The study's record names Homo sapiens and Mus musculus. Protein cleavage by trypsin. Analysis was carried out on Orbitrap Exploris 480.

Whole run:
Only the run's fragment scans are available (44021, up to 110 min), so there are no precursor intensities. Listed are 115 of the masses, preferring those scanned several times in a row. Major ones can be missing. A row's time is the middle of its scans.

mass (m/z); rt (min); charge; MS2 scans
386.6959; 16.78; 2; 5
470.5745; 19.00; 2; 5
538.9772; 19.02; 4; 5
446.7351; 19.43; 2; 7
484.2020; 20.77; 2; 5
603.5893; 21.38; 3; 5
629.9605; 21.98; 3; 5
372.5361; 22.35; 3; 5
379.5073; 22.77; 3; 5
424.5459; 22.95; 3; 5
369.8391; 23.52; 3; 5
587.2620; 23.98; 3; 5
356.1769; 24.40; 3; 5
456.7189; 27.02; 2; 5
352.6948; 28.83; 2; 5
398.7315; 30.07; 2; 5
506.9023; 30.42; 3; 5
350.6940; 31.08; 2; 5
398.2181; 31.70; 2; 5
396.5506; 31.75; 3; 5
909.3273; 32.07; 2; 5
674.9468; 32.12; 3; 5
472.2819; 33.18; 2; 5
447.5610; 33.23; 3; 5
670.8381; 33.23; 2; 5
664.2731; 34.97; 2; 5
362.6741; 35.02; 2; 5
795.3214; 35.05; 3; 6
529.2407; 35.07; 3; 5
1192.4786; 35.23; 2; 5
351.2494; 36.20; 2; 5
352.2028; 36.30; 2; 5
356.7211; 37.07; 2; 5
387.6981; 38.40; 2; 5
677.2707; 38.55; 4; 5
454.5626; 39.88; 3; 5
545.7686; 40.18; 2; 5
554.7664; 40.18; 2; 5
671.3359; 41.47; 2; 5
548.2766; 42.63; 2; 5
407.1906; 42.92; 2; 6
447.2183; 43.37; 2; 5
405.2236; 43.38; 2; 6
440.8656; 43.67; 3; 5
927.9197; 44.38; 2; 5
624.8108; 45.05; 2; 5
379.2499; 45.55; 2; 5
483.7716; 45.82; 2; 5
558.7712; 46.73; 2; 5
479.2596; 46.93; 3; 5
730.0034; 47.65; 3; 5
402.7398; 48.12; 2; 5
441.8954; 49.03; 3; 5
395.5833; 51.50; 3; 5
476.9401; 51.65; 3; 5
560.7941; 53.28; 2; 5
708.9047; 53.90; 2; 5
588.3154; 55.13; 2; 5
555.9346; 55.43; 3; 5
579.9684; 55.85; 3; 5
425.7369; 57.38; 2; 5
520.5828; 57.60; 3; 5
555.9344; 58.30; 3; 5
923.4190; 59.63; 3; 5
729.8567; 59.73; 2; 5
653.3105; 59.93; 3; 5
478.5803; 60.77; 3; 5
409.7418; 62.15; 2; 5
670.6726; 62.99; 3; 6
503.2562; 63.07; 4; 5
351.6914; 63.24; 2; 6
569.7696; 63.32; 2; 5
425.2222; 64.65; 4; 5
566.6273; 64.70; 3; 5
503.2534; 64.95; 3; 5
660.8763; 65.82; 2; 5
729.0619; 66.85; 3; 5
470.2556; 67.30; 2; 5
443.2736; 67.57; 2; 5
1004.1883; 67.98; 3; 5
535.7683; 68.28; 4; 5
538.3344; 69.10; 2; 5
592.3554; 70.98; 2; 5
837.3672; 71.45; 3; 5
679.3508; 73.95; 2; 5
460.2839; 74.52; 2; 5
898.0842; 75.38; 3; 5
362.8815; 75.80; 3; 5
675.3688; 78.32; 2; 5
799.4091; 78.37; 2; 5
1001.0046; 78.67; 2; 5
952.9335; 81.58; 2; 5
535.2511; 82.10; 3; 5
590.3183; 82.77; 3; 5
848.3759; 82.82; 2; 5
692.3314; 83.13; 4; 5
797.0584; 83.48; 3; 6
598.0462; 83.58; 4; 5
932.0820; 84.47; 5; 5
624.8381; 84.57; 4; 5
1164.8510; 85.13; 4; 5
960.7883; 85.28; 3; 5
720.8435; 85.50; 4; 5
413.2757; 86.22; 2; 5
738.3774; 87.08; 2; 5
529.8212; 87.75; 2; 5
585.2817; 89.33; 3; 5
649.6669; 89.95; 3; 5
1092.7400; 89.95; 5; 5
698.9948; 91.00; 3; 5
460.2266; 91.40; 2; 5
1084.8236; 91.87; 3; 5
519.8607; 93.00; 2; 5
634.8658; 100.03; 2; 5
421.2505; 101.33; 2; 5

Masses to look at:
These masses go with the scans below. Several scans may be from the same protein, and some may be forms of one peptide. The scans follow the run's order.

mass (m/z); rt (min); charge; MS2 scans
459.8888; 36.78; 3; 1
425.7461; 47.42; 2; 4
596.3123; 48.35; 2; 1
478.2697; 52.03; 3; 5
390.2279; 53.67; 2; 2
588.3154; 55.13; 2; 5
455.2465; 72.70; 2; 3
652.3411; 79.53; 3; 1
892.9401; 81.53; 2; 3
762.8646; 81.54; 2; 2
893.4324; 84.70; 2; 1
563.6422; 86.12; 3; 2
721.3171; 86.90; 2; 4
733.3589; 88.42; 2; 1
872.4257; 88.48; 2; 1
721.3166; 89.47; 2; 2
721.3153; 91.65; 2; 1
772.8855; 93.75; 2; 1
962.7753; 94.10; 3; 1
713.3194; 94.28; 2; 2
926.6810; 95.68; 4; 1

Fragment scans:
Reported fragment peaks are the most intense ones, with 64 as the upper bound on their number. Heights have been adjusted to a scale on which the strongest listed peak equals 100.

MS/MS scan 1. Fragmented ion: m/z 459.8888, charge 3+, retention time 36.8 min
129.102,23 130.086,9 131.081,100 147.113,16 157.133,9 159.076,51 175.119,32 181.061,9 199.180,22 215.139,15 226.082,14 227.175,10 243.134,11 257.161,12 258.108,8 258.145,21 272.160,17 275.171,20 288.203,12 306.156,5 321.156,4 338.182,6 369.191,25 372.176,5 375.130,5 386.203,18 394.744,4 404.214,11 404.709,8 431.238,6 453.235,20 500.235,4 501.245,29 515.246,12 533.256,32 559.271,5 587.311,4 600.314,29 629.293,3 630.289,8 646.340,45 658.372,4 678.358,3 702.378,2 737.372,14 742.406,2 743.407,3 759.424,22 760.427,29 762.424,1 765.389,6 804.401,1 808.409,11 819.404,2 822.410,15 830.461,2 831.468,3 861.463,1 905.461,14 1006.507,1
Assignment: ENQTPAHVYYR
Probability: 0.99
From: U2 snRNP-associated SURP motif-containing protein (U2SURP, O15042)
Ion assignments:
m/z 175.119: y1
m/z 226.082: b2-H2O
m/z 306.156: int PAH
m/z 321.156: y2-NH3
m/z 338.182: y2
m/z 369.191: y5 2+
m/z 404.709: y6 2+
m/z 453.235: y7 2+
m/z 501.245: y3
m/z 559.271: y9-NH3 2+
m/z 600.314: y4
m/z 737.372: y5
m/z 808.409: y6
m/z 905.461: y7
m/z 1006.507: y8

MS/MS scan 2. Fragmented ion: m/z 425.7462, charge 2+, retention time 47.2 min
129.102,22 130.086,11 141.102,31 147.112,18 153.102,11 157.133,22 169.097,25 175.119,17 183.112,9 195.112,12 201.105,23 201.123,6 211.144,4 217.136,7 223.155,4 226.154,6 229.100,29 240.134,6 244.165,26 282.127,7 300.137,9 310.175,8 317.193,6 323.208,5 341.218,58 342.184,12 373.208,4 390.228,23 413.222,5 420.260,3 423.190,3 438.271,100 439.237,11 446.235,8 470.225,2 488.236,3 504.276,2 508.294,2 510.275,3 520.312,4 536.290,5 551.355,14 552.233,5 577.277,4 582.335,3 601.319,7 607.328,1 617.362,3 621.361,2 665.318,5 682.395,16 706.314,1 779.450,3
Assignment: APMLPPPK
Probability: 0.99
From: U2 snRNP-associated SURP motif-containing protein (U2SURP, O15042)
Ion assignments:
m/z 129.102: y1-H2O
m/z 130.086: y1-NH3
m/z 141.102: a2
m/z 147.112: y1
m/z 169.097: b2
m/z 195.112: int PP
m/z 201.105: int PM-CO
m/z 211.144: int LP
m/z 226.154: y2-H2O
m/z 229.100: int PM
m/z 244.165: y2
m/z 282.127: b3-H2O
m/z 300.137: b3
m/z 323.208: y3-H2O
m/z 341.218: y3
m/z 342.184: int PML
m/z 390.228: y7 2+
m/z 413.222: b4
m/z 420.260: y4-H2O
m/z 438.271: y4
m/z 439.237: int PMLP
m/z 510.275: b5
m/z 536.290: int PMLPP
m/z 551.355: y5
m/z 607.328: b6
m/z 682.395: y6
m/z 779.450: y7

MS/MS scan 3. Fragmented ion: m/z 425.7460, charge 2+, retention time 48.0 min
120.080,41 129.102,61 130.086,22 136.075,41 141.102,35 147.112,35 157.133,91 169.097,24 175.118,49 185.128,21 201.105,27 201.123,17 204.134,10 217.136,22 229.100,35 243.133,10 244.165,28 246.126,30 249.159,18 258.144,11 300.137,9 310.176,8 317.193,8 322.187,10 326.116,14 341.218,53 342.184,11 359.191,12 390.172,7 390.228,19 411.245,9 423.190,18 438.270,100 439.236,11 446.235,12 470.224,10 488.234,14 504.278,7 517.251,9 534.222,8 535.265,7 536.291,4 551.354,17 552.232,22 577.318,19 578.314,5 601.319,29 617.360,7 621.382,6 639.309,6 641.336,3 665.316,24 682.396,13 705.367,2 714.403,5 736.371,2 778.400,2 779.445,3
The same precursor as scan 2. The peaks in common include scan 2's y1, y2, y3, y4, y5, y6, y7 and y7 2+.
Assignment: APMLPPPK
Probability: 0.99
From: U2 snRNP-associated SURP motif-containing protein (U2SURP, O15042)
Ion assignments:
m/z 129.102: y1-H2O
m/z 130.086: y1-NH3
m/z 141.102: a2
m/z 147.112: y1
m/z 169.097: b2
m/z 244.165: y2
m/z 300.137: b3
m/z 341.218: y3
m/z 342.184: int PML
m/z 390.228: y7 2+
m/z 438.270: y4
m/z 439.236: int PMLP
m/z 536.291: int PMLPP
m/z 551.354: y5
m/z 682.396: y6
m/z 779.445: y7

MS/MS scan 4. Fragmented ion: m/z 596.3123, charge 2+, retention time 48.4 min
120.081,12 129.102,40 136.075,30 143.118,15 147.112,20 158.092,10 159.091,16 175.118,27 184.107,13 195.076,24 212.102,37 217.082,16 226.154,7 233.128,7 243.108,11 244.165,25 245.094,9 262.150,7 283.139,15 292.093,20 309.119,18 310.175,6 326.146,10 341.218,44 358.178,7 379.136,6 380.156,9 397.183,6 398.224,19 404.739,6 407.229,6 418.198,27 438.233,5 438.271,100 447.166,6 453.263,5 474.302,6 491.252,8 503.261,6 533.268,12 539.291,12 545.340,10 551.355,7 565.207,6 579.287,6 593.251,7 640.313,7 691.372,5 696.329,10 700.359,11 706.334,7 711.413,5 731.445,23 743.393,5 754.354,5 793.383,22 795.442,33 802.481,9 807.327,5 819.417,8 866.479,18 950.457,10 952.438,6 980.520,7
Relative to scan 2, this peptide measures about 341.13 Da heavier. Shared peaks include scan 2's y1, y2, y3, y4 and y5. Shifted by that mass: scan 2's b4 to 754.354 (b7 here).
Assignment: NPNAPM[+15.9949]LPPPK
Probability: 0.99
From: U2 snRNP-associated SURP motif-containing protein (U2SURP, O15042)
Ion assignments:
m/z 129.102: y1-H2O
m/z 147.112: y1
m/z 184.107: a2
m/z 195.076: b2-NH3
m/z 212.102: b2
m/z 226.154: y2-H2O
m/z 244.165: y2
m/z 245.094: int PM[+15.9949]
m/z 283.139: int PNA
m/z 309.119: b3-NH3
m/z 326.146: b3
m/z 341.218: y3
m/z 358.178: int PM[+15.9949]L
m/z 380.156: b4-NH3
m/z 397.183: b4
m/z 398.224: y7 2+
m/z 438.271: y4
m/z 539.291: y10 2+
m/z 551.355: y5
m/z 640.313: int PNAPM[+15.9949]L
m/z 731.445: y7-CH4SO
m/z 754.354: b7
m/z 795.442: y7
m/z 802.481: y8-CH4SO
m/z 866.479: y8
m/z 980.520: y9

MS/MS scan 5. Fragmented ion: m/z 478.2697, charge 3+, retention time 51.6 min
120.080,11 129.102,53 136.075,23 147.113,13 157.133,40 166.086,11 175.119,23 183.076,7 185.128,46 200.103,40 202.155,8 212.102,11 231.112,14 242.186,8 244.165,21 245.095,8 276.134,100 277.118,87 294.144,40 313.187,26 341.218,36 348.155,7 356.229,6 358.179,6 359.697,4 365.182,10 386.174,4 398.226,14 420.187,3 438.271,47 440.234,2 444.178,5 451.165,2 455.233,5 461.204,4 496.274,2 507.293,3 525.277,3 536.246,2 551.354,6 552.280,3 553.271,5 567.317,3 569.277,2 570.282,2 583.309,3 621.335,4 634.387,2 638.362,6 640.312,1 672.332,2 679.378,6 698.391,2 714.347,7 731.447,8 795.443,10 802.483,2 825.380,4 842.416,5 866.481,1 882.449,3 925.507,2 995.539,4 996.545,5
Compared with scan 4, the neutral mass is about 241.18 Da heavier. The peaks in common include that scan's y1, y2, y3, y4, y5, y7, y7 2+ and y8. Shifted by that mass: scan 4's b4 to 638.362 (b6 here), b7 to 995.539 (b9 here).
Assignment: LKNPNAPM[+15.9949]LPPPK
Probability: 0.99
From: U2 snRNP-associated SURP motif-containing protein (U2SURP, O15042)
Ion assignments:
m/z 129.102: y1-H2O
m/z 147.113: y1
m/z 242.186: b2
m/z 244.165: y2
m/z 341.218: y3
m/z 356.229: b3
m/z 358.179: int PM[+15.9949]L
m/z 359.697: b7-NH3 2+
m/z 398.226: y7 2+
m/z 438.271: y4
m/z 455.233: int PM[+15.9949]LP
m/z 551.354: y5
m/z 621.335: b6-NH3
m/z 634.387: y6-CH4SO
m/z 638.362: b6
m/z 640.312: int PNAPM[+15.9949]L
m/z 698.391: y6
m/z 731.447: y7-CH4SO
m/z 795.443: y7
m/z 802.483: y8-CH4SO
m/z 866.481: y8
m/z 882.449: b8
m/z 995.539: b9

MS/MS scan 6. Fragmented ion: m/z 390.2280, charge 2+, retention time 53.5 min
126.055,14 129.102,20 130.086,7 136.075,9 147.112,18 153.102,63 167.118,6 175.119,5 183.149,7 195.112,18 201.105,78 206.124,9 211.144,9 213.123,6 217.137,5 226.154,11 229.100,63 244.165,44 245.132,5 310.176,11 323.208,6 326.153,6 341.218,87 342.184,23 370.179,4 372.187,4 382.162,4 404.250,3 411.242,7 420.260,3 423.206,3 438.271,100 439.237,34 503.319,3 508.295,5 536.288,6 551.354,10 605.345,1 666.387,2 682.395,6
Compared with scan 3, the neutral mass is about 71.04 Da lighter. Recurring here: scan 3's y1, y2, y3, y4, y5 and y6. Shifted by that mass: scan 3's b3 to 229.100 (b2 here).
Assignment: PMLPPPK
Probability: 0.99
From: U2 snRNP-associated SURP motif-containing protein (U2SURP, O15042)
Ion assignments:
m/z 129.102: y1-H2O
m/z 130.086: y1-NH3
m/z 147.112: y1
m/z 167.118: int PP-CO
m/z 183.149: int LP-CO
m/z 195.112: int PP
m/z 201.105: a2
m/z 211.144: int LP
m/z 217.137: int ML-CO
m/z 226.154: y2-H2O
m/z 229.100: b2
m/z 244.165: y2
m/z 245.132: int ML
m/z 323.208: y3-H2O
m/z 341.218: y3
m/z 342.184: b3
m/z 411.242: a4
m/z 420.260: y4-H2O
m/z 438.271: y4
m/z 439.237: b4
m/z 508.295: a5
m/z 536.288: b5
m/z 551.354: y5
m/z 682.395: y6

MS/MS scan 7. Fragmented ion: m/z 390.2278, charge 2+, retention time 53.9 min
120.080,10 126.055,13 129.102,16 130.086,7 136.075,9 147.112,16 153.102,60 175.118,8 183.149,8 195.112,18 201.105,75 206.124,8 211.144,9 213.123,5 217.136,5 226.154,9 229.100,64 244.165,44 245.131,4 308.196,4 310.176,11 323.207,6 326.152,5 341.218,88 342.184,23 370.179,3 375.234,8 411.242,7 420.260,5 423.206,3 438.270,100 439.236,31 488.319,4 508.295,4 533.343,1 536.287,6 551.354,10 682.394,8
Same precursor as scan 6 and at about the same time. Recurring here: that scan's b4, b5, y1, y2, y3, y4, y5 and y6.
Assignment: PMLPPPK
Probability: 0.99
From: U2 snRNP-associated SURP motif-containing protein (U2SURP, O15042)
Ion assignments:
m/z 129.102: y1-H2O
m/z 130.086: y1-NH3
m/z 147.112: y1
m/z 183.149: int LP-CO
m/z 195.112: int PP
m/z 201.105: a2
m/z 211.144: int LP
m/z 217.136: int ML-CO
m/z 226.154: y2-H2O
m/z 229.100: b2
m/z 244.165: y2
m/z 245.131: int ML
m/z 308.196: int LPP
m/z 323.207: y3-H2O
m/z 341.218: y3
m/z 342.184: b3
m/z 411.242: a4
m/z 420.260: y4-H2O
m/z 438.270: y4
m/z 439.236: b4
m/z 508.295: a5
m/z 536.287: b5
m/z 551.354: y5
m/z 682.394: y6

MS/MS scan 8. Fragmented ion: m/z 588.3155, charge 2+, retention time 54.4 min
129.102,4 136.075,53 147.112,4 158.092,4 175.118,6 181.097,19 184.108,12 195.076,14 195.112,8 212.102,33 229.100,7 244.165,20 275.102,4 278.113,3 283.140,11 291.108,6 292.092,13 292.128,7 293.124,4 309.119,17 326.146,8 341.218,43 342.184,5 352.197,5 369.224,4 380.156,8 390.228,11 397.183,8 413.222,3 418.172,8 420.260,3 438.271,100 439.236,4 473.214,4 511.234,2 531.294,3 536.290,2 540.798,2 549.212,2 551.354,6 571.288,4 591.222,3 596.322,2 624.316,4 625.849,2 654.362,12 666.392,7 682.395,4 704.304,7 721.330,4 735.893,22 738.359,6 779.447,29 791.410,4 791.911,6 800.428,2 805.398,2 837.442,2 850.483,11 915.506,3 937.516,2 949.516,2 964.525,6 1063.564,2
Against scan 4, this peptide measures about 15.99 Da lighter. The peaks in common include scan 4's b2, b3, b4, y1, y2, y3, y4 and y5. Moved by the same mass, divided by the ion's charge: that scan's b7 to 738.359, y7 to 779.447, y7 2+ to 390.228, y8 to 850.483, y9 to 964.525.
Assignment: NPNAPMLPPPK
Probability: 0.99
From: U2 snRNP-associated SURP motif-containing protein (U2SURP, O15042)
Ion assignments:
m/z 129.102: y1-H2O
m/z 147.112: y1
m/z 184.108: a2
m/z 195.076: b2-NH3
m/z 195.112: int PP
m/z 212.102: b2
m/z 229.100: int PM
m/z 244.165: y2
m/z 283.140: int PNA
m/z 309.119: b3-NH3
m/z 326.146: b3
m/z 341.218: y3
m/z 342.184: int PML
m/z 380.156: b4-NH3
m/z 390.228: y7 2+
m/z 397.183: b4
m/z 413.222: int APML
m/z 420.260: y4-H2O
m/z 438.271: y4
m/z 439.236: int PMLP
m/z 511.234: int PNAPM
m/z 531.294: y10 2+
m/z 536.290: int PMLPP
m/z 551.354: y5
m/z 624.316: int PNAPML
m/z 682.395: y6
m/z 721.330: b7-NH3
m/z 738.359: b7
m/z 779.447: y7
m/z 850.483: y8
m/z 964.525: y9

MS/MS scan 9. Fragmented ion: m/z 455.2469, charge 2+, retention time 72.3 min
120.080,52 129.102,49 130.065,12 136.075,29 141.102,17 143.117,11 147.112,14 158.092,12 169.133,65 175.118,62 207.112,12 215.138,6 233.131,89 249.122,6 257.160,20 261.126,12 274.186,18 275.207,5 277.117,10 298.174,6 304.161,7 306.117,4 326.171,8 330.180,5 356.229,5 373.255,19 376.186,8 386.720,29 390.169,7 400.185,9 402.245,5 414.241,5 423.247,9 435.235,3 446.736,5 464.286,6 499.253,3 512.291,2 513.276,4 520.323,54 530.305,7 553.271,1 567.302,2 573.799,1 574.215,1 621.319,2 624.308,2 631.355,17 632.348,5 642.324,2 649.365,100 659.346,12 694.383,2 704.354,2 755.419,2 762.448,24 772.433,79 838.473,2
Assignment: M[+15.9949]IEFVVR
Probability: 0.99
From: U2 snRNP-associated SURP motif-containing protein (U2SURP, O15042)
Ion assignments:
m/z 120.080: immonium F
m/z 158.092: y1-NH3
m/z 175.118: y1
m/z 233.131: a2
m/z 249.122: int EF-CO
m/z 257.160: y2-NH3
m/z 261.126: b2
m/z 274.186: y2
m/z 277.117: int EF
m/z 326.171: b3-CH4SO
m/z 356.229: y3-NH3
m/z 373.255: y3
m/z 376.186: int EFV
m/z 390.169: b3
m/z 423.247: precursor-CH4SO 2+
m/z 446.736: precursor-NH3 2+
m/z 520.323: y4
m/z 631.355: y5-H2O
m/z 649.365: y5
m/z 762.448: y6

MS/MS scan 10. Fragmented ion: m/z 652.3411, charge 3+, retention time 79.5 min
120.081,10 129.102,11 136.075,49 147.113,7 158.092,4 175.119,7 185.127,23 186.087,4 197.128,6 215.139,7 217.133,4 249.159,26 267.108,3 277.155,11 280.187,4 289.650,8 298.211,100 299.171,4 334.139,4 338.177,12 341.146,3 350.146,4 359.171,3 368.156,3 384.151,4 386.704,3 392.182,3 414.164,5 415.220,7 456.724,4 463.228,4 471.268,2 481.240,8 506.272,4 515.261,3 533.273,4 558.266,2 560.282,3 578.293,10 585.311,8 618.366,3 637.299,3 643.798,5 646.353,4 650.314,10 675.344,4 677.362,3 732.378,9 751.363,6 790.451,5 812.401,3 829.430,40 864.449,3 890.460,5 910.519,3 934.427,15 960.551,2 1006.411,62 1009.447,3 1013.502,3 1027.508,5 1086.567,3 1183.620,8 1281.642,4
Assignment: EHTLPPPPSGLPFNAQPR
Probability: 0.99
From: U2 snRNP-associated SURP motif-containing protein (U2SURP, O15042)
Ion assignments:
m/z 120.081: immonium F
m/z 158.092: y1-NH3
m/z 175.119: y1
m/z 267.108: b2
m/z 289.650: b5 2+
m/z 338.177: b6 2+
m/z 350.146: b3-H2O
m/z 359.171: int PFN
m/z 368.156: b3
m/z 386.704: b7 2+
m/z 415.220: y7 2+
m/z 463.228: b4-H2O
m/z 471.268: y4
m/z 481.240: b4
m/z 533.273: int PPPPSG
m/z 558.266: int PFNAQ
m/z 560.282: b5-H2O
m/z 578.293: b5
m/z 585.311: y5
m/z 675.344: b6
m/z 732.378: y6
m/z 812.401: y7-NH3
m/z 829.430: y7
m/z 1013.502: b10
m/z 1086.567: y10
m/z 1183.620: y11

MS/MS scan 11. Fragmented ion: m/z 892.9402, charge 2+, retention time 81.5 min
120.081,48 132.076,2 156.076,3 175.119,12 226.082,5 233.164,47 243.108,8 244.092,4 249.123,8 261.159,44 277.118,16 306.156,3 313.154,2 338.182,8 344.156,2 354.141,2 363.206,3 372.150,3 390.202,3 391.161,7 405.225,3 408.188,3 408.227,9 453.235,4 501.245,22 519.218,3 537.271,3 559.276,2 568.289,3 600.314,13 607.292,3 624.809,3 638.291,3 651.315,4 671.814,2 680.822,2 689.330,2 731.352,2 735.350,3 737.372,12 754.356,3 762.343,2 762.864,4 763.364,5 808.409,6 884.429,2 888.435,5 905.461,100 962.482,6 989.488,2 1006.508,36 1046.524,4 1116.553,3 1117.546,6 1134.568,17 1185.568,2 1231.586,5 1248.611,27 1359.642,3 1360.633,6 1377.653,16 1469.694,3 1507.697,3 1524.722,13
Compared with scan 1, this peptide measures about 407.22 Da heavier. The peaks in common include that scan's y2, y3, y4, y5, y6, y7, y7 2+ and y8.
Assignment: FLFENQTPAHVYYR
Probability: 0.99
From: U2 snRNP-associated SURP motif-containing protein (U2SURP, O15042)
Ion assignments:
m/z 120.081: immonium F
m/z 175.119: y1
m/z 226.082: int EN-H2O
m/z 233.164: a2
m/z 243.108: int NQ
m/z 244.092: int EN
m/z 249.123: int FE-CO
m/z 261.159: b2
m/z 277.118: int FE
m/z 306.156: int PAH
m/z 338.182: y2
m/z 344.156: int NQT
m/z 354.141: int ENQ-H2O
m/z 372.150: int ENQ
m/z 390.202: int LFE
m/z 391.161: int FEN
m/z 405.225: int PAHV
m/z 408.227: b3
m/z 453.235: y7 2+
m/z 501.245: y3
m/z 519.218: int FENQ
m/z 537.271: b4
m/z 559.276: y9-NH3 2+
m/z 568.289: int PAHVY
m/z 600.314: y4
m/z 624.809: y10 2+
m/z 651.315: b5
m/z 680.822: y11-NH3 2+
m/z 689.330: y11 2+
m/z 731.352: int PAHVYY
m/z 737.372: y5
m/z 754.356: y12-NH3 2+
m/z 762.343: b6-NH3
m/z 762.864: y12 2+
m/z 763.364: y12 2+ isotope
m/z 808.409: y6
m/z 884.429: precursor-NH3 2+
m/z 888.435: y7-NH3
m/z 905.461: y7
m/z 989.488: y8-NH3
m/z 1006.508: y8
m/z 1116.553: y9-H2O
m/z 1117.546: y9-NH3
m/z 1134.568: y9
m/z 1185.568: b10
m/z 1231.586: y10-NH3
m/z 1248.611: y10
m/z 1359.642: y11-H2O
m/z 1360.633: y11-NH3
m/z 1377.653: y11
m/z 1507.697: y12-NH3
m/z 1524.722: y12

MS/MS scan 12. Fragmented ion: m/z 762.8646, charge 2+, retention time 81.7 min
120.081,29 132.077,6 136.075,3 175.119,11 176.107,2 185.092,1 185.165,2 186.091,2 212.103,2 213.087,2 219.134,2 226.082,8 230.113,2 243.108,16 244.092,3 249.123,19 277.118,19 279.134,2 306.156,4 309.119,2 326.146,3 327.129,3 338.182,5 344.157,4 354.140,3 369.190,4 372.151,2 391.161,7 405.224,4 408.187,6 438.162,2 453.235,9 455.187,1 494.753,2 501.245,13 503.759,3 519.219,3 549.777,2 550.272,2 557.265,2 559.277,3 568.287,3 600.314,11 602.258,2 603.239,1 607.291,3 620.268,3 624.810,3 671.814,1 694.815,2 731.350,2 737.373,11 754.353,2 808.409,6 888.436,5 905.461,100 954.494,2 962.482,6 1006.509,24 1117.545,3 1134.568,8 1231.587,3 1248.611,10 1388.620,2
Against scan 1, the neutral mass is about 147.07 Da heavier. The peaks in common include that scan's y2, y3, y4, y5, y6, y7, y7 2+ and y8.
Assignment: FENQTPAHVYYR
Probability: 0.99
From: U2 snRNP-associated SURP motif-containing protein (U2SURP, O15042)
Ion assignments:
m/z 120.081: immonium F
m/z 136.075: immonium Y
m/z 175.119: y1
m/z 212.103: int QT-H2O
m/z 226.082: int EN-H2O
m/z 230.113: int QT
m/z 243.108: int NQ
m/z 244.092: int EN
m/z 249.123: a2
m/z 277.118: b2
m/z 306.156: int PAH
m/z 326.146: int NQT-H2O
m/z 338.182: y2
m/z 344.157: int NQT
m/z 354.140: int ENQ-H2O
m/z 372.151: int ENQ
m/z 391.161: b3
m/z 405.224: int PAHV
m/z 453.235: y7 2+
m/z 494.753: y8-H2O 2+
m/z 501.245: y3
m/z 503.759: y8 2+
m/z 519.219: b4
m/z 559.277: y9-NH3 2+
m/z 568.287: int PAHVY
m/z 600.314: y4
m/z 602.258: b5-H2O
m/z 603.239: b5-NH3
m/z 620.268: b5
m/z 624.810: y10 2+
m/z 731.350: int PAHVYY
m/z 737.373: y5
m/z 754.353: precursor-NH3 2+
m/z 808.409: y6
m/z 888.436: y7-NH3
m/z 905.461: y7
m/z 1006.509: y8
m/z 1117.545: y9-NH3
m/z 1134.568: y9
m/z 1231.587: y10-NH3
m/z 1248.611: y10

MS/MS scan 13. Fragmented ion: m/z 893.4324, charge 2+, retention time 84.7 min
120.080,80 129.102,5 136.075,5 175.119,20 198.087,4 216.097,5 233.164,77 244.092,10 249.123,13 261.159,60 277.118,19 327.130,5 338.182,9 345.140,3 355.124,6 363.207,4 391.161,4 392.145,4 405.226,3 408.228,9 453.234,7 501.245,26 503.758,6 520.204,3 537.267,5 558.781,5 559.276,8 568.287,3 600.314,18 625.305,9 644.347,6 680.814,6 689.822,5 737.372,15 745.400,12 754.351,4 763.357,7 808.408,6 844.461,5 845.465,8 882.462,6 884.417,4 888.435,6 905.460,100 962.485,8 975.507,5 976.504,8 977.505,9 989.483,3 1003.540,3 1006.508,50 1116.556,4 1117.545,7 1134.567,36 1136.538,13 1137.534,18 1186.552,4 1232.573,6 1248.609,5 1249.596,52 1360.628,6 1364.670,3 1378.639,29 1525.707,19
Against scan 11, this peptide measures about 0.98 Da heavier. The peaks in common include that scan's y3, y4, y5, y6, y7, y7 2+, y8 and y9. Moved by the same mass, divided by the ion's charge: scan 11's b10 to 1186.552, y10 to 1249.596, y10 2+ to 625.305, y11 to 1378.639, y11 2+ to 689.822.
Assignment: FLFEN[+0.9840]QTPAHVYYR
Probability: 0.99
From: U2 snRNP-associated SURP motif-containing protein (U2SURP, O15042)
Ion assignments:
m/z 120.080: immonium F
m/z 136.075: immonium Y
m/z 175.119: y1
m/z 216.097: int N[+0.9840]Q-CO
m/z 233.164: a2
m/z 244.092: int N[+0.9840]Q
m/z 249.123: int FE-CO
m/z 261.159: b2
m/z 277.118: int FE
m/z 327.130: int N[+0.9840]QT-H2O
m/z 338.182: y2
m/z 345.140: int N[+0.9840]QT
m/z 392.145: int FEN[+0.9840]
m/z 405.226: int PAHV
m/z 408.228: b3
m/z 453.234: y7 2+
m/z 501.245: y3
m/z 503.758: y8 2+
m/z 520.204: int FEN[+0.9840]Q
m/z 537.267: b4
m/z 558.781: y9-H2O 2+
m/z 559.276: y9-NH3 2+
m/z 568.287: int PAHVY
m/z 600.314: y4
m/z 625.305: y10 2+
m/z 680.814: y11-H2O 2+
m/z 689.822: y11 2+
m/z 737.372: y5
m/z 754.351: y12-H2O 2+
m/z 763.357: y12 2+
m/z 808.408: y6
m/z 888.435: y7-NH3
m/z 905.460: y7
m/z 989.483: y8-NH3
m/z 1006.508: y8
m/z 1116.556: y9-H2O
m/z 1117.545: y9-NH3
m/z 1134.567: y9
m/z 1186.552: b10
m/z 1232.573: y10-NH3
m/z 1249.596: y10
m/z 1360.628: y11-H2O
m/z 1378.639: y11
m/z 1525.707: y12

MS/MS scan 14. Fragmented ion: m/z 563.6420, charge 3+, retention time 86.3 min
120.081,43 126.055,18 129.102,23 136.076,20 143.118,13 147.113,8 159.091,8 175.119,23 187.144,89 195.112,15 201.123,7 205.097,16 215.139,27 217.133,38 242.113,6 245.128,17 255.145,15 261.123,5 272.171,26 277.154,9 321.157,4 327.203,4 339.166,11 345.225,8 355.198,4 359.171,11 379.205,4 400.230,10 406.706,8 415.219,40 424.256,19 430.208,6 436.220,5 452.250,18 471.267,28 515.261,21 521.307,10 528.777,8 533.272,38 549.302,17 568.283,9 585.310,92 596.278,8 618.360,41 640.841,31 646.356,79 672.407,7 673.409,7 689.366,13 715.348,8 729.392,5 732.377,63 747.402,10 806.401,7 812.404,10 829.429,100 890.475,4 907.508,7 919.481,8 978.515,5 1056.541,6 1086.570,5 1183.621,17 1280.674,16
Compared with scan 10, the neutral mass is about 266.10 Da lighter. Recurring here: scan 10's y1, y4, y5, y6, y7, y7 2+, y10 and y11. Moved by the same mass: that scan's b4 to 215.139 (b2 here), b10 to 747.402 (b8 here).
Assignment: TLPPPPSGLPFNAQPR
Probability: 0.99
From: U2 snRNP-associated SURP motif-containing protein (U2SURP, O15042)
Ion assignments:
m/z 120.081: immonium F
m/z 175.119: y1
m/z 187.144: a2
m/z 195.112: int PP
m/z 215.139: b2
m/z 217.133: int PF-CO
m/z 242.113: int PSG
m/z 245.128: int PF
m/z 255.145: y2-NH3
m/z 272.171: y2
m/z 339.166: int PPSG
m/z 355.198: int PSGL
m/z 359.171: int PFN
m/z 400.230: y3
m/z 406.706: y7-NH3 2+
m/z 415.219: y7 2+
m/z 430.208: int PFNA
m/z 436.220: int PPPSG
m/z 452.250: int PPSGL
m/z 471.267: y4
m/z 533.272: int PPPPSG
m/z 549.302: int PPPSGL
m/z 568.283: y5-NH3
m/z 585.310: y5
m/z 640.841: y12 2+
m/z 689.366: y13 2+
m/z 715.348: y6-NH3
m/z 729.392: b8-H2O
m/z 732.377: y6
m/z 747.402: b8
m/z 812.404: y7-NH3
m/z 829.429: y7
m/z 1086.570: y10
m/z 1183.621: y11
m/z 1280.674: y12

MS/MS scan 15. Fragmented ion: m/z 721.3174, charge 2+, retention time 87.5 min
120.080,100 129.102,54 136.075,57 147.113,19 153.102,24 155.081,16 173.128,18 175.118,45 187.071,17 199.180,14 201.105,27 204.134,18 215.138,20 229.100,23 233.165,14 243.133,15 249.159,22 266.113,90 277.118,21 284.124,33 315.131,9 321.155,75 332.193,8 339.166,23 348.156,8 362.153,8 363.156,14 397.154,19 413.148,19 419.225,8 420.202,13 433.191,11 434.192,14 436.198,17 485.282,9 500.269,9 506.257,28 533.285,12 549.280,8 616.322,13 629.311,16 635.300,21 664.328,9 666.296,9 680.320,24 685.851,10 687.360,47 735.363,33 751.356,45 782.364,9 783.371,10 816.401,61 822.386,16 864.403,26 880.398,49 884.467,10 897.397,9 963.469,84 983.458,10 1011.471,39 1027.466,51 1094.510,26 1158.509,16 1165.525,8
Assignment: EGPMFEAM[+15.9949]IMNR
Probability: 0.65
Also possible: EGPMFEAMIM[+15.9949]NR (confidence 0.30)
From: U2 snRNP-associated SURP motif-containing protein (U2SURP, O15042)
Ion assignments under the best match:
m/z 120.080: immonium F
m/z 175.118: y1
m/z 187.071: b2
m/z 266.113: b3-H2O
m/z 284.124: b3
m/z 348.156: int FEA
m/z 397.154: b4-H2O
m/z 420.202: y3
m/z 433.191: int GPMF
m/z 533.285: y4
m/z 616.322: y5-CH4SO
m/z 680.320: y5
m/z 687.360: y6-CH4SO
m/z 751.356: y6
m/z 816.401: y7-CH4SO
m/z 880.398: y7
m/z 963.469: y8-CH4SO
m/z 1027.466: y8
m/z 1094.510: y9-CH4SO
m/z 1158.509: y9

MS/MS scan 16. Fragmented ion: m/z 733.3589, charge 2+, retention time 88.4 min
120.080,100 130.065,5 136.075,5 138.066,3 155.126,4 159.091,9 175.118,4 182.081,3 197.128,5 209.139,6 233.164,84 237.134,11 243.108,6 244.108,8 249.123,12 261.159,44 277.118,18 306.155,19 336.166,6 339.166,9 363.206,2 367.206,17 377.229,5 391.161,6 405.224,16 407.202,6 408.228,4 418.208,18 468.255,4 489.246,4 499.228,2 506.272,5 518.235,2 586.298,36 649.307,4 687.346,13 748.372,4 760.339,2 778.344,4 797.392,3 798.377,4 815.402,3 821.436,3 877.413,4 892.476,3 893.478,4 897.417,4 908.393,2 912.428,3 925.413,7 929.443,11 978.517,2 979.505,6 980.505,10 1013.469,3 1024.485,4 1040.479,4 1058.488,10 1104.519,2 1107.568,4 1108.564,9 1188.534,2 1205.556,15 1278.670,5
Against scan 11, this peptide measures about 319.16 Da lighter. The peaks in common include scan 11's b2 and b3. Moved by the same mass: scan 11's y3 to 182.081 (y1 here), y5 to 418.208 (y3 here), y6 to 489.246 (y4 here), y7 to 586.298 (y5 here), y8 to 687.346 (y6 here).
Assignment: FLFENQTPAHVY
Probability: 0.99
From: U2 snRNP-associated SURP motif-containing protein (U2SURP, O15042)
Ion assignments:
m/z 120.080: immonium F
m/z 136.075: immonium Y
m/z 182.081: y1
m/z 209.139: int HV-CO
m/z 233.164: a2
m/z 237.134: int HV
m/z 243.108: int NQ
m/z 249.123: int FE-CO
m/z 261.159: b2
m/z 277.118: int FE
m/z 306.155: int PAH
m/z 391.161: int FEN
m/z 405.224: int PAHV
m/z 407.202: int TPAH
m/z 408.228: b3
m/z 418.208: y3
m/z 489.246: y4
m/z 586.298: y5
m/z 687.346: y6
m/z 797.392: y7-H2O
m/z 798.377: y7-NH3
m/z 815.402: y7
m/z 912.428: y8-NH3
m/z 929.443: y8
m/z 1040.479: y9-H2O
m/z 1058.488: y9
m/z 1188.534: y10-NH3
m/z 1205.556: y10

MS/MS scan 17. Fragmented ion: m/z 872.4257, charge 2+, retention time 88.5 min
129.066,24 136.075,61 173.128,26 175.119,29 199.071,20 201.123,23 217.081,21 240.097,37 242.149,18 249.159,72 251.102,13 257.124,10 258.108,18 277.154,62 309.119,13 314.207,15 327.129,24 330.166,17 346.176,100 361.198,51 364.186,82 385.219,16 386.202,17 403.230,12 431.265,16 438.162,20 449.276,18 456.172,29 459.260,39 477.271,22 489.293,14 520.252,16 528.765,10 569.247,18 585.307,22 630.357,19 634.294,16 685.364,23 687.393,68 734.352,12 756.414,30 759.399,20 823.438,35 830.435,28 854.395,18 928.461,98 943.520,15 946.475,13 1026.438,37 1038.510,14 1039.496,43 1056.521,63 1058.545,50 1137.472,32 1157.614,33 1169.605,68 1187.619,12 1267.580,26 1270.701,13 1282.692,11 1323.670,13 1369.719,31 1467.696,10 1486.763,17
Assignment: LYSILQGDS[+79.9663]PTKWR
Probability: 0.99
From: U2 snRNP-associated SURP motif-containing protein (U2SURP, O15042)
Ion assignments:
m/z 136.075: immonium Y
m/z 173.128: int SI-CO
m/z 175.119: y1
m/z 201.123: int SI
m/z 242.149: int LQ
m/z 249.159: a2
m/z 251.102: int YS
m/z 277.154: b2
m/z 314.207: int SIL
m/z 346.176: b3-H2O
m/z 361.198: y2
m/z 364.186: b3
m/z 449.276: a4
m/z 459.260: b4-H2O
m/z 477.271: b4
m/z 489.293: y3
m/z 528.765: y9-H3PO4 2+
m/z 585.307: y10-H3PO4 2+
m/z 634.294: y10 2+
m/z 685.364: y12-H3PO4 2+
m/z 687.393: y5
m/z 734.352: y12 2+
m/z 756.414: y6-H3PO4
m/z 823.438: precursor-H3PO4 2+
m/z 854.395: y6
m/z 928.461: y8-H3PO4
m/z 1026.438: y8
m/z 1169.605: y10-H3PO4
m/z 1267.580: y10
m/z 1282.692: y11-H3PO4
m/z 1369.719: y12-H3PO4
m/z 1467.696: y12

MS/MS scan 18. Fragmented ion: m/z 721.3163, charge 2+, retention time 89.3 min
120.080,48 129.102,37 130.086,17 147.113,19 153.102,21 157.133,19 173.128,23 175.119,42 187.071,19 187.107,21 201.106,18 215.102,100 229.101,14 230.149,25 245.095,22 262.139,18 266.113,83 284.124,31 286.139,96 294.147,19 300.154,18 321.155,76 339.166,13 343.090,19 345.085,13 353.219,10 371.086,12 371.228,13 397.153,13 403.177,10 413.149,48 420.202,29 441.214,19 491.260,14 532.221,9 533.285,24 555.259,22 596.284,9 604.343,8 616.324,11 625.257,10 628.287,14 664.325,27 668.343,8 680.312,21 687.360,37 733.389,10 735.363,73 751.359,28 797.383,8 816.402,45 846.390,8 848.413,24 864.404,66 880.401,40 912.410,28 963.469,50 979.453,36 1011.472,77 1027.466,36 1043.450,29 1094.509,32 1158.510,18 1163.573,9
Assignment: EGPM[+15.9949]FEAMIMNR
Probability: 0.95
From: U2 snRNP-associated SURP motif-containing protein (U2SURP, O15042)
Ion assignments:
m/z 120.080: immonium F
m/z 175.119: y1
m/z 187.071: b2
m/z 266.113: b3-H2O
m/z 284.124: b3
m/z 403.177: y3-NH3
m/z 413.149: b4-H2O
m/z 420.202: y3
m/z 533.285: y4
m/z 596.284: y10-CH4SO 2+
m/z 628.287: y10 2+
m/z 664.325: y5
m/z 735.363: y6
m/z 846.390: y7-H2O
m/z 864.404: y7
m/z 1011.472: y8
m/z 1094.509: y9-CH4SO
m/z 1158.510: y9

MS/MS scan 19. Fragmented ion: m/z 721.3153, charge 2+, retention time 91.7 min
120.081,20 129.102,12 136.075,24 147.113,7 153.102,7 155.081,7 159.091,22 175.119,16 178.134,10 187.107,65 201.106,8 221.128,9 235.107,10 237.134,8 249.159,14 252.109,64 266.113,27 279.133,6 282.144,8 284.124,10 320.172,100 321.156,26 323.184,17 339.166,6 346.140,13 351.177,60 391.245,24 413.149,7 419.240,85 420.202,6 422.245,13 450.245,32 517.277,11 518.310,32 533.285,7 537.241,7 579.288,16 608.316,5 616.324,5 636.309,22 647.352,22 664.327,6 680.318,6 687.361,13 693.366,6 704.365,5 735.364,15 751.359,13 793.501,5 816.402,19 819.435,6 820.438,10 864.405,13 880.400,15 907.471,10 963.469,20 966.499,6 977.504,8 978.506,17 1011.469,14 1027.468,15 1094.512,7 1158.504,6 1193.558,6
The same precursor as scan 18, but 2 min later. The peaks in common include that scan's y1, y3, y4, y5, y6, y7, y8 and y9.
Assignment: EGPM[+15.9949]FEAMIMNR
Probability: 0.75
Also possible: EGPMFEAM[+15.9949]IMNR (confidence 0.15)
From: U2 snRNP-associated SURP motif-containing protein (U2SURP, O15042)
Ion assignments under the best match:
m/z 120.081: immonium F
m/z 175.119: y1
m/z 266.113: b3-H2O
m/z 284.124: b3
m/z 413.149: b4-H2O
m/z 420.202: y3
m/z 533.285: y4
m/z 664.327: y5
m/z 735.364: y6
m/z 864.405: y7
m/z 1011.469: y8
m/z 1094.512: y9-CH4SO
m/z 1158.504: y9

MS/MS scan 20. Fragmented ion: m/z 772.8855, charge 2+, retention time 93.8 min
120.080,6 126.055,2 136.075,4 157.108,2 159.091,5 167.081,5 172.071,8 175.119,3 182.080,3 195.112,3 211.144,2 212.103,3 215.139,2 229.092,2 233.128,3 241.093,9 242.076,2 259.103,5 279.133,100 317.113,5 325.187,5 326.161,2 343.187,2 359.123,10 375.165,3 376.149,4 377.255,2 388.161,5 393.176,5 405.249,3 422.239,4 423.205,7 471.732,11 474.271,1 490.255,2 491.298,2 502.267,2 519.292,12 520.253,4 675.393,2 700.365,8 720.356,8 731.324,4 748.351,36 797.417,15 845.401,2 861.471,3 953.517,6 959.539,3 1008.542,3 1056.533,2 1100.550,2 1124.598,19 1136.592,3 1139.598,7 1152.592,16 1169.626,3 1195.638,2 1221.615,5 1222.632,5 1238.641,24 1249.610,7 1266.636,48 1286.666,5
Assignment: NGSFWRPPPLNPY
Probability: 0.99
From: U2 snRNP-associated SURP motif-containing protein (U2SURP, O15042)
Ion assignments:
m/z 120.080: immonium F
m/z 136.075: immonium Y
m/z 159.091: immonium W
m/z 172.071: b2
m/z 182.080: y1
m/z 195.112: int PP
m/z 211.144: int PL
m/z 212.103: int NP
m/z 241.093: b3-H2O
m/z 242.076: b3-NH3
m/z 259.103: b3
m/z 279.133: y2
m/z 325.187: int PLN
m/z 343.187: int WR
m/z 375.165: y3-H2O
m/z 376.149: y3-NH3
m/z 388.161: b4-H2O
m/z 393.176: y3
m/z 405.249: int PPPL
m/z 422.239: int PPLN
m/z 423.205: b7 2+
m/z 471.732: b8 2+
m/z 490.255: int FWR
m/z 519.292: int PPPLN
m/z 520.253: b9 2+
m/z 700.365: y6
m/z 720.356: a6
m/z 731.324: b6-NH3
m/z 748.351: b6
m/z 797.417: y7
m/z 845.401: b7
m/z 953.517: y8
m/z 1124.598: a10
m/z 1139.598: y9
m/z 1152.592: b10
m/z 1238.641: a11
m/z 1249.610: b11-NH3
m/z 1266.636: b11
m/z 1286.666: y10

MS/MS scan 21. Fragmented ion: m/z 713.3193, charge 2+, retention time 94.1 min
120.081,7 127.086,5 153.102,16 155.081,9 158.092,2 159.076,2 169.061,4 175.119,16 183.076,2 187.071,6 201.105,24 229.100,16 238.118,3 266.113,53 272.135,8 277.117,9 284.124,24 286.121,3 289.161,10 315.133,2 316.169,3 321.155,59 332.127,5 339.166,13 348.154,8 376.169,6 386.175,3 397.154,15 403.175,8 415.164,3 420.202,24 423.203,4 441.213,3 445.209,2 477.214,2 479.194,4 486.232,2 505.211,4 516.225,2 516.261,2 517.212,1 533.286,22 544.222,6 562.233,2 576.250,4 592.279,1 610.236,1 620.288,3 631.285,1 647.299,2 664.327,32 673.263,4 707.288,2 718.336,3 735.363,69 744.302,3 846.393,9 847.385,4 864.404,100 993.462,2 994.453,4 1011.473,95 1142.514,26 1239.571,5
Relative to scan 18, this peptide measures about 15.99 Da lighter. Shared peaks include scan 18's b3, y1, y3, y4, y5, y6, y7 and y8. Moved by the same mass, divided by the ion's charge: that scan's y9 to 1142.514, y10 2+ to 620.288.
Assignment: EGPMFEAMIMNR
Probability: 0.99
From: U2 snRNP-associated SURP motif-containing protein (U2SURP, O15042)
Ion assignments:
m/z 120.081: immonium F
m/z 127.086: int GP-CO
m/z 155.081: int GP
m/z 158.092: y1-NH3
m/z 159.076: a2
m/z 169.061: b2-H2O
m/z 175.119: y1
m/z 187.071: b2
m/z 201.105: int PM-CO
m/z 229.100: int PM
m/z 266.113: b3-H2O
m/z 272.135: y2-NH3
m/z 277.117: int FE
m/z 284.124: b3
m/z 286.121: int GPM
m/z 289.161: y2
m/z 316.169: int AMI
m/z 332.127: int EAM
m/z 348.154: int FEA
m/z 376.169: int PMF
m/z 397.154: b4-H2O
m/z 403.175: y3-NH3
m/z 415.164: b4
m/z 420.202: y3
m/z 445.209: int EAMI
m/z 479.194: int MFEA
m/z 505.211: int PMFE
m/z 516.261: y4-NH3
m/z 533.286: y4
m/z 544.222: b5-H2O
m/z 562.233: b5
m/z 576.250: int PMFEA
m/z 620.288: y10 2+
m/z 647.299: y5-NH3
m/z 664.327: y5
m/z 673.263: b6-H2O
m/z 707.288: int PMFEAM
m/z 718.336: y6-NH3
m/z 735.363: y6
m/z 744.302: b7-H2O
m/z 846.393: y7-H2O
m/z 847.385: y7-NH3
m/z 864.404: y7
m/z 993.462: y8-H2O
m/z 994.453: y8-NH3
m/z 1011.473: y8
m/z 1142.514: y9
m/z 1239.571: y10

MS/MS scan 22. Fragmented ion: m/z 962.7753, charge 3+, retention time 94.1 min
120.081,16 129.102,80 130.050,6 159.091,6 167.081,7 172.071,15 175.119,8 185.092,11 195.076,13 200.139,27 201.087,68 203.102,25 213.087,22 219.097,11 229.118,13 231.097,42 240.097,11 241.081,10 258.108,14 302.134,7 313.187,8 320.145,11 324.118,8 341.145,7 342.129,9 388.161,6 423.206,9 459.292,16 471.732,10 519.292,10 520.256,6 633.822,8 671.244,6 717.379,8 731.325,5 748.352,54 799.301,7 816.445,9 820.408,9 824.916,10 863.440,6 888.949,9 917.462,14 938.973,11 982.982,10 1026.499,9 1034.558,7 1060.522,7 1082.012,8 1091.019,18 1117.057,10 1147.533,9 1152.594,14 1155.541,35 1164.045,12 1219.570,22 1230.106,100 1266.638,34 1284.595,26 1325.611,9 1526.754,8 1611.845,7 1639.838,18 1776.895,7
Against scan 20, the neutral mass is about 1341.55 Da heavier. Shared peaks include scan 20's b2, b6, b7 2+, b8 2+, b9 2+, b10 and b11.
Assignment: NGSFWRPPPLNPYLHGMSEEQETEA
Probability: 0.98
From: U2 snRNP-associated SURP motif-containing protein (U2SURP, O15042)
Ion assignments:
m/z 120.081: immonium F
m/z 159.091: immonium W
m/z 172.071: b2
m/z 201.087: y2-H2O
m/z 203.102: int ET-CO
m/z 213.087: int ET-H2O
m/z 219.097: y2
m/z 231.097: int ET
m/z 240.097: int EQ-H2O
m/z 258.108: int EQ
m/z 302.134: y3-H2O
m/z 320.145: y3
m/z 388.161: b4-H2O
m/z 423.206: b7 2+
m/z 471.732: b8 2+
m/z 519.292: int PPPLN
m/z 520.256: b9 2+
m/z 633.822: b11 2+
m/z 731.325: b6-NH3
m/z 748.352: b6
m/z 888.949: b15 2+
m/z 917.462: b16 2+
m/z 982.982: b17 2+
m/z 1026.499: b18 2+
m/z 1082.012: b19-H2O 2+
m/z 1091.019: b19 2+
m/z 1152.594: b10
m/z 1155.541: b20 2+
m/z 1219.570: b21 2+
m/z 1266.638: b11
m/z 1325.611: b23-H2O 2+
m/z 1526.754: b13
m/z 1611.845: a14
m/z 1639.838: b14
m/z 1776.895: b15

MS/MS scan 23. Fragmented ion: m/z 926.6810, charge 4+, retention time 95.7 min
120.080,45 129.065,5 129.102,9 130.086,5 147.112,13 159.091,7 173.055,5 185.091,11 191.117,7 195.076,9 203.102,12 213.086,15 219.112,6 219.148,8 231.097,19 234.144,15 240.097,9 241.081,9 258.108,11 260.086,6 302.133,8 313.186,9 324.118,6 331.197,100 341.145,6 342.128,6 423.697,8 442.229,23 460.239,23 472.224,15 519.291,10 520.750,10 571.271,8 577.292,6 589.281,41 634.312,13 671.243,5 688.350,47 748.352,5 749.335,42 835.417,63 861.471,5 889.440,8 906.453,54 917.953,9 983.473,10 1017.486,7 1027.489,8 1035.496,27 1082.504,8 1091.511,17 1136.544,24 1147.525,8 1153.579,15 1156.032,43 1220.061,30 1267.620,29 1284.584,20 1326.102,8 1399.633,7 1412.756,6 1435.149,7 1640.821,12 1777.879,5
Assignment: N[+0.9840]GSFWRPPPLNPYLHGMSEEQETEAFVEEPSK
Probability: 0.98
From: U2 snRNP-associated SURP motif-containing protein (U2SURP, O15042)
Ion assignments:
m/z 120.080: immonium F
m/z 129.102: y1-H2O
m/z 130.086: y1-NH3
m/z 147.112: y1
m/z 159.091: immonium W
m/z 173.055: b2
m/z 185.091: int PS
m/z 191.117: int AF-CO
m/z 203.102: int ET-CO
m/z 213.086: int ET-H2O
m/z 219.112: int AF
m/z 231.097: int ET
m/z 234.144: y2
m/z 240.097: int EQ-H2O
m/z 258.108: int EQ
m/z 260.086: b3
m/z 302.133: int TEA
m/z 313.186: y3-H2O
m/z 331.197: y3
m/z 423.697: b7 2+
m/z 442.229: y4-H2O
m/z 460.239: y4
m/z 472.224: b8 2+
m/z 519.291: int PPPLN
m/z 520.750: b9 2+
m/z 571.271: y5-H2O
m/z 577.292: b10 2+
m/z 589.281: y5
m/z 634.312: b11 2+
m/z 688.350: y6
m/z 749.335: b6
m/z 835.417: y7
m/z 889.440: b15 2+
m/z 906.453: y8
m/z 917.953: b16 2+
m/z 983.473: b17 2+
m/z 1017.486: y9-H2O
m/z 1035.496: y9
m/z 1082.504: b19-H2O 2+
m/z 1091.511: b19 2+
m/z 1136.544: y10
m/z 1147.525: b20-NH3 2+
m/z 1153.579: b10
m/z 1156.032: b20 2+
m/z 1220.061: b21 2+
m/z 1267.620: b11
m/z 1284.584: b22 2+
m/z 1326.102: b23-H2O 2+
m/z 1399.633: b24 2+
m/z 1435.149: b25 2+
m/z 1640.821: b14
m/z 1777.879: b15

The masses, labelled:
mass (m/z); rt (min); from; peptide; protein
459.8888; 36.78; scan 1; ENQTPAHVYYR; U2SURP
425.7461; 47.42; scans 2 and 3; APMLPPPK; U2SURP
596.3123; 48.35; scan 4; NPNAPM[+15.9949]LPPPK; U2SURP
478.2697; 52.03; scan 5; LKNPNAPM[+15.9949]LPPPK; U2SURP
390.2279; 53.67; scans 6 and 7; PMLPPPK; U2SURP
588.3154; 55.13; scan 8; NPNAPMLPPPK; U2SURP
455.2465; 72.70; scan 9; M[+15.9949]IEFVVR; U2SURP
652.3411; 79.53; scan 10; EHTLPPPPSGLPFNAQPR; U2SURP
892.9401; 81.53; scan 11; FLFENQTPAHVYYR; U2SURP
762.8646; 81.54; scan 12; FENQTPAHVYYR; U2SURP
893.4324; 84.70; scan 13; FLFEN[+0.9840]QTPAHVYYR; U2SURP
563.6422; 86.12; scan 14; TLPPPPSGLPFNAQPR; U2SURP
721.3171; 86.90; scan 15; EGPMFEAM[+15.9949]IMNR (site uncertain); U2SURP
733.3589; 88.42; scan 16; FLFENQTPAHVY; U2SURP
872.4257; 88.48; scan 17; LYSILQGDS[+79.9663]PTKWR; U2SURP
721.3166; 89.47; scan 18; EGPM[+15.9949]FEAMIMNR; U2SURP
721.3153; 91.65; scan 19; EGPM[+15.9949]FEAMIMNR (site uncertain); U2SURP
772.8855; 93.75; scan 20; NGSFWRPPPLNPY; U2SURP
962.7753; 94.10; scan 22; NGSFWRPPPLNPYLHGMSEEQETEA; U2SURP
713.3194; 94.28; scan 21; EGPMFEAMIMNR; U2SURP
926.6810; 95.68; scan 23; N[+0.9840]GSFWRPPPLNPYLHGMSEEQETEAFVEEPSK; U2SURP

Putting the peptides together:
- Scans 1, 2, 3, 4, 5, 6, 7, 8, 9, 10, 11, 12, 13, 14, 15, 16, 17, 18, 19, 20, 21, 22 and 23: 16 peptides of U2 snRNP-associated SURP motif-containing protein (U2SURP, O15042). These scans cover residues 371-388, 391-403, 434-452, 461-474, 477-490 and 499-530 of its 1029 residues.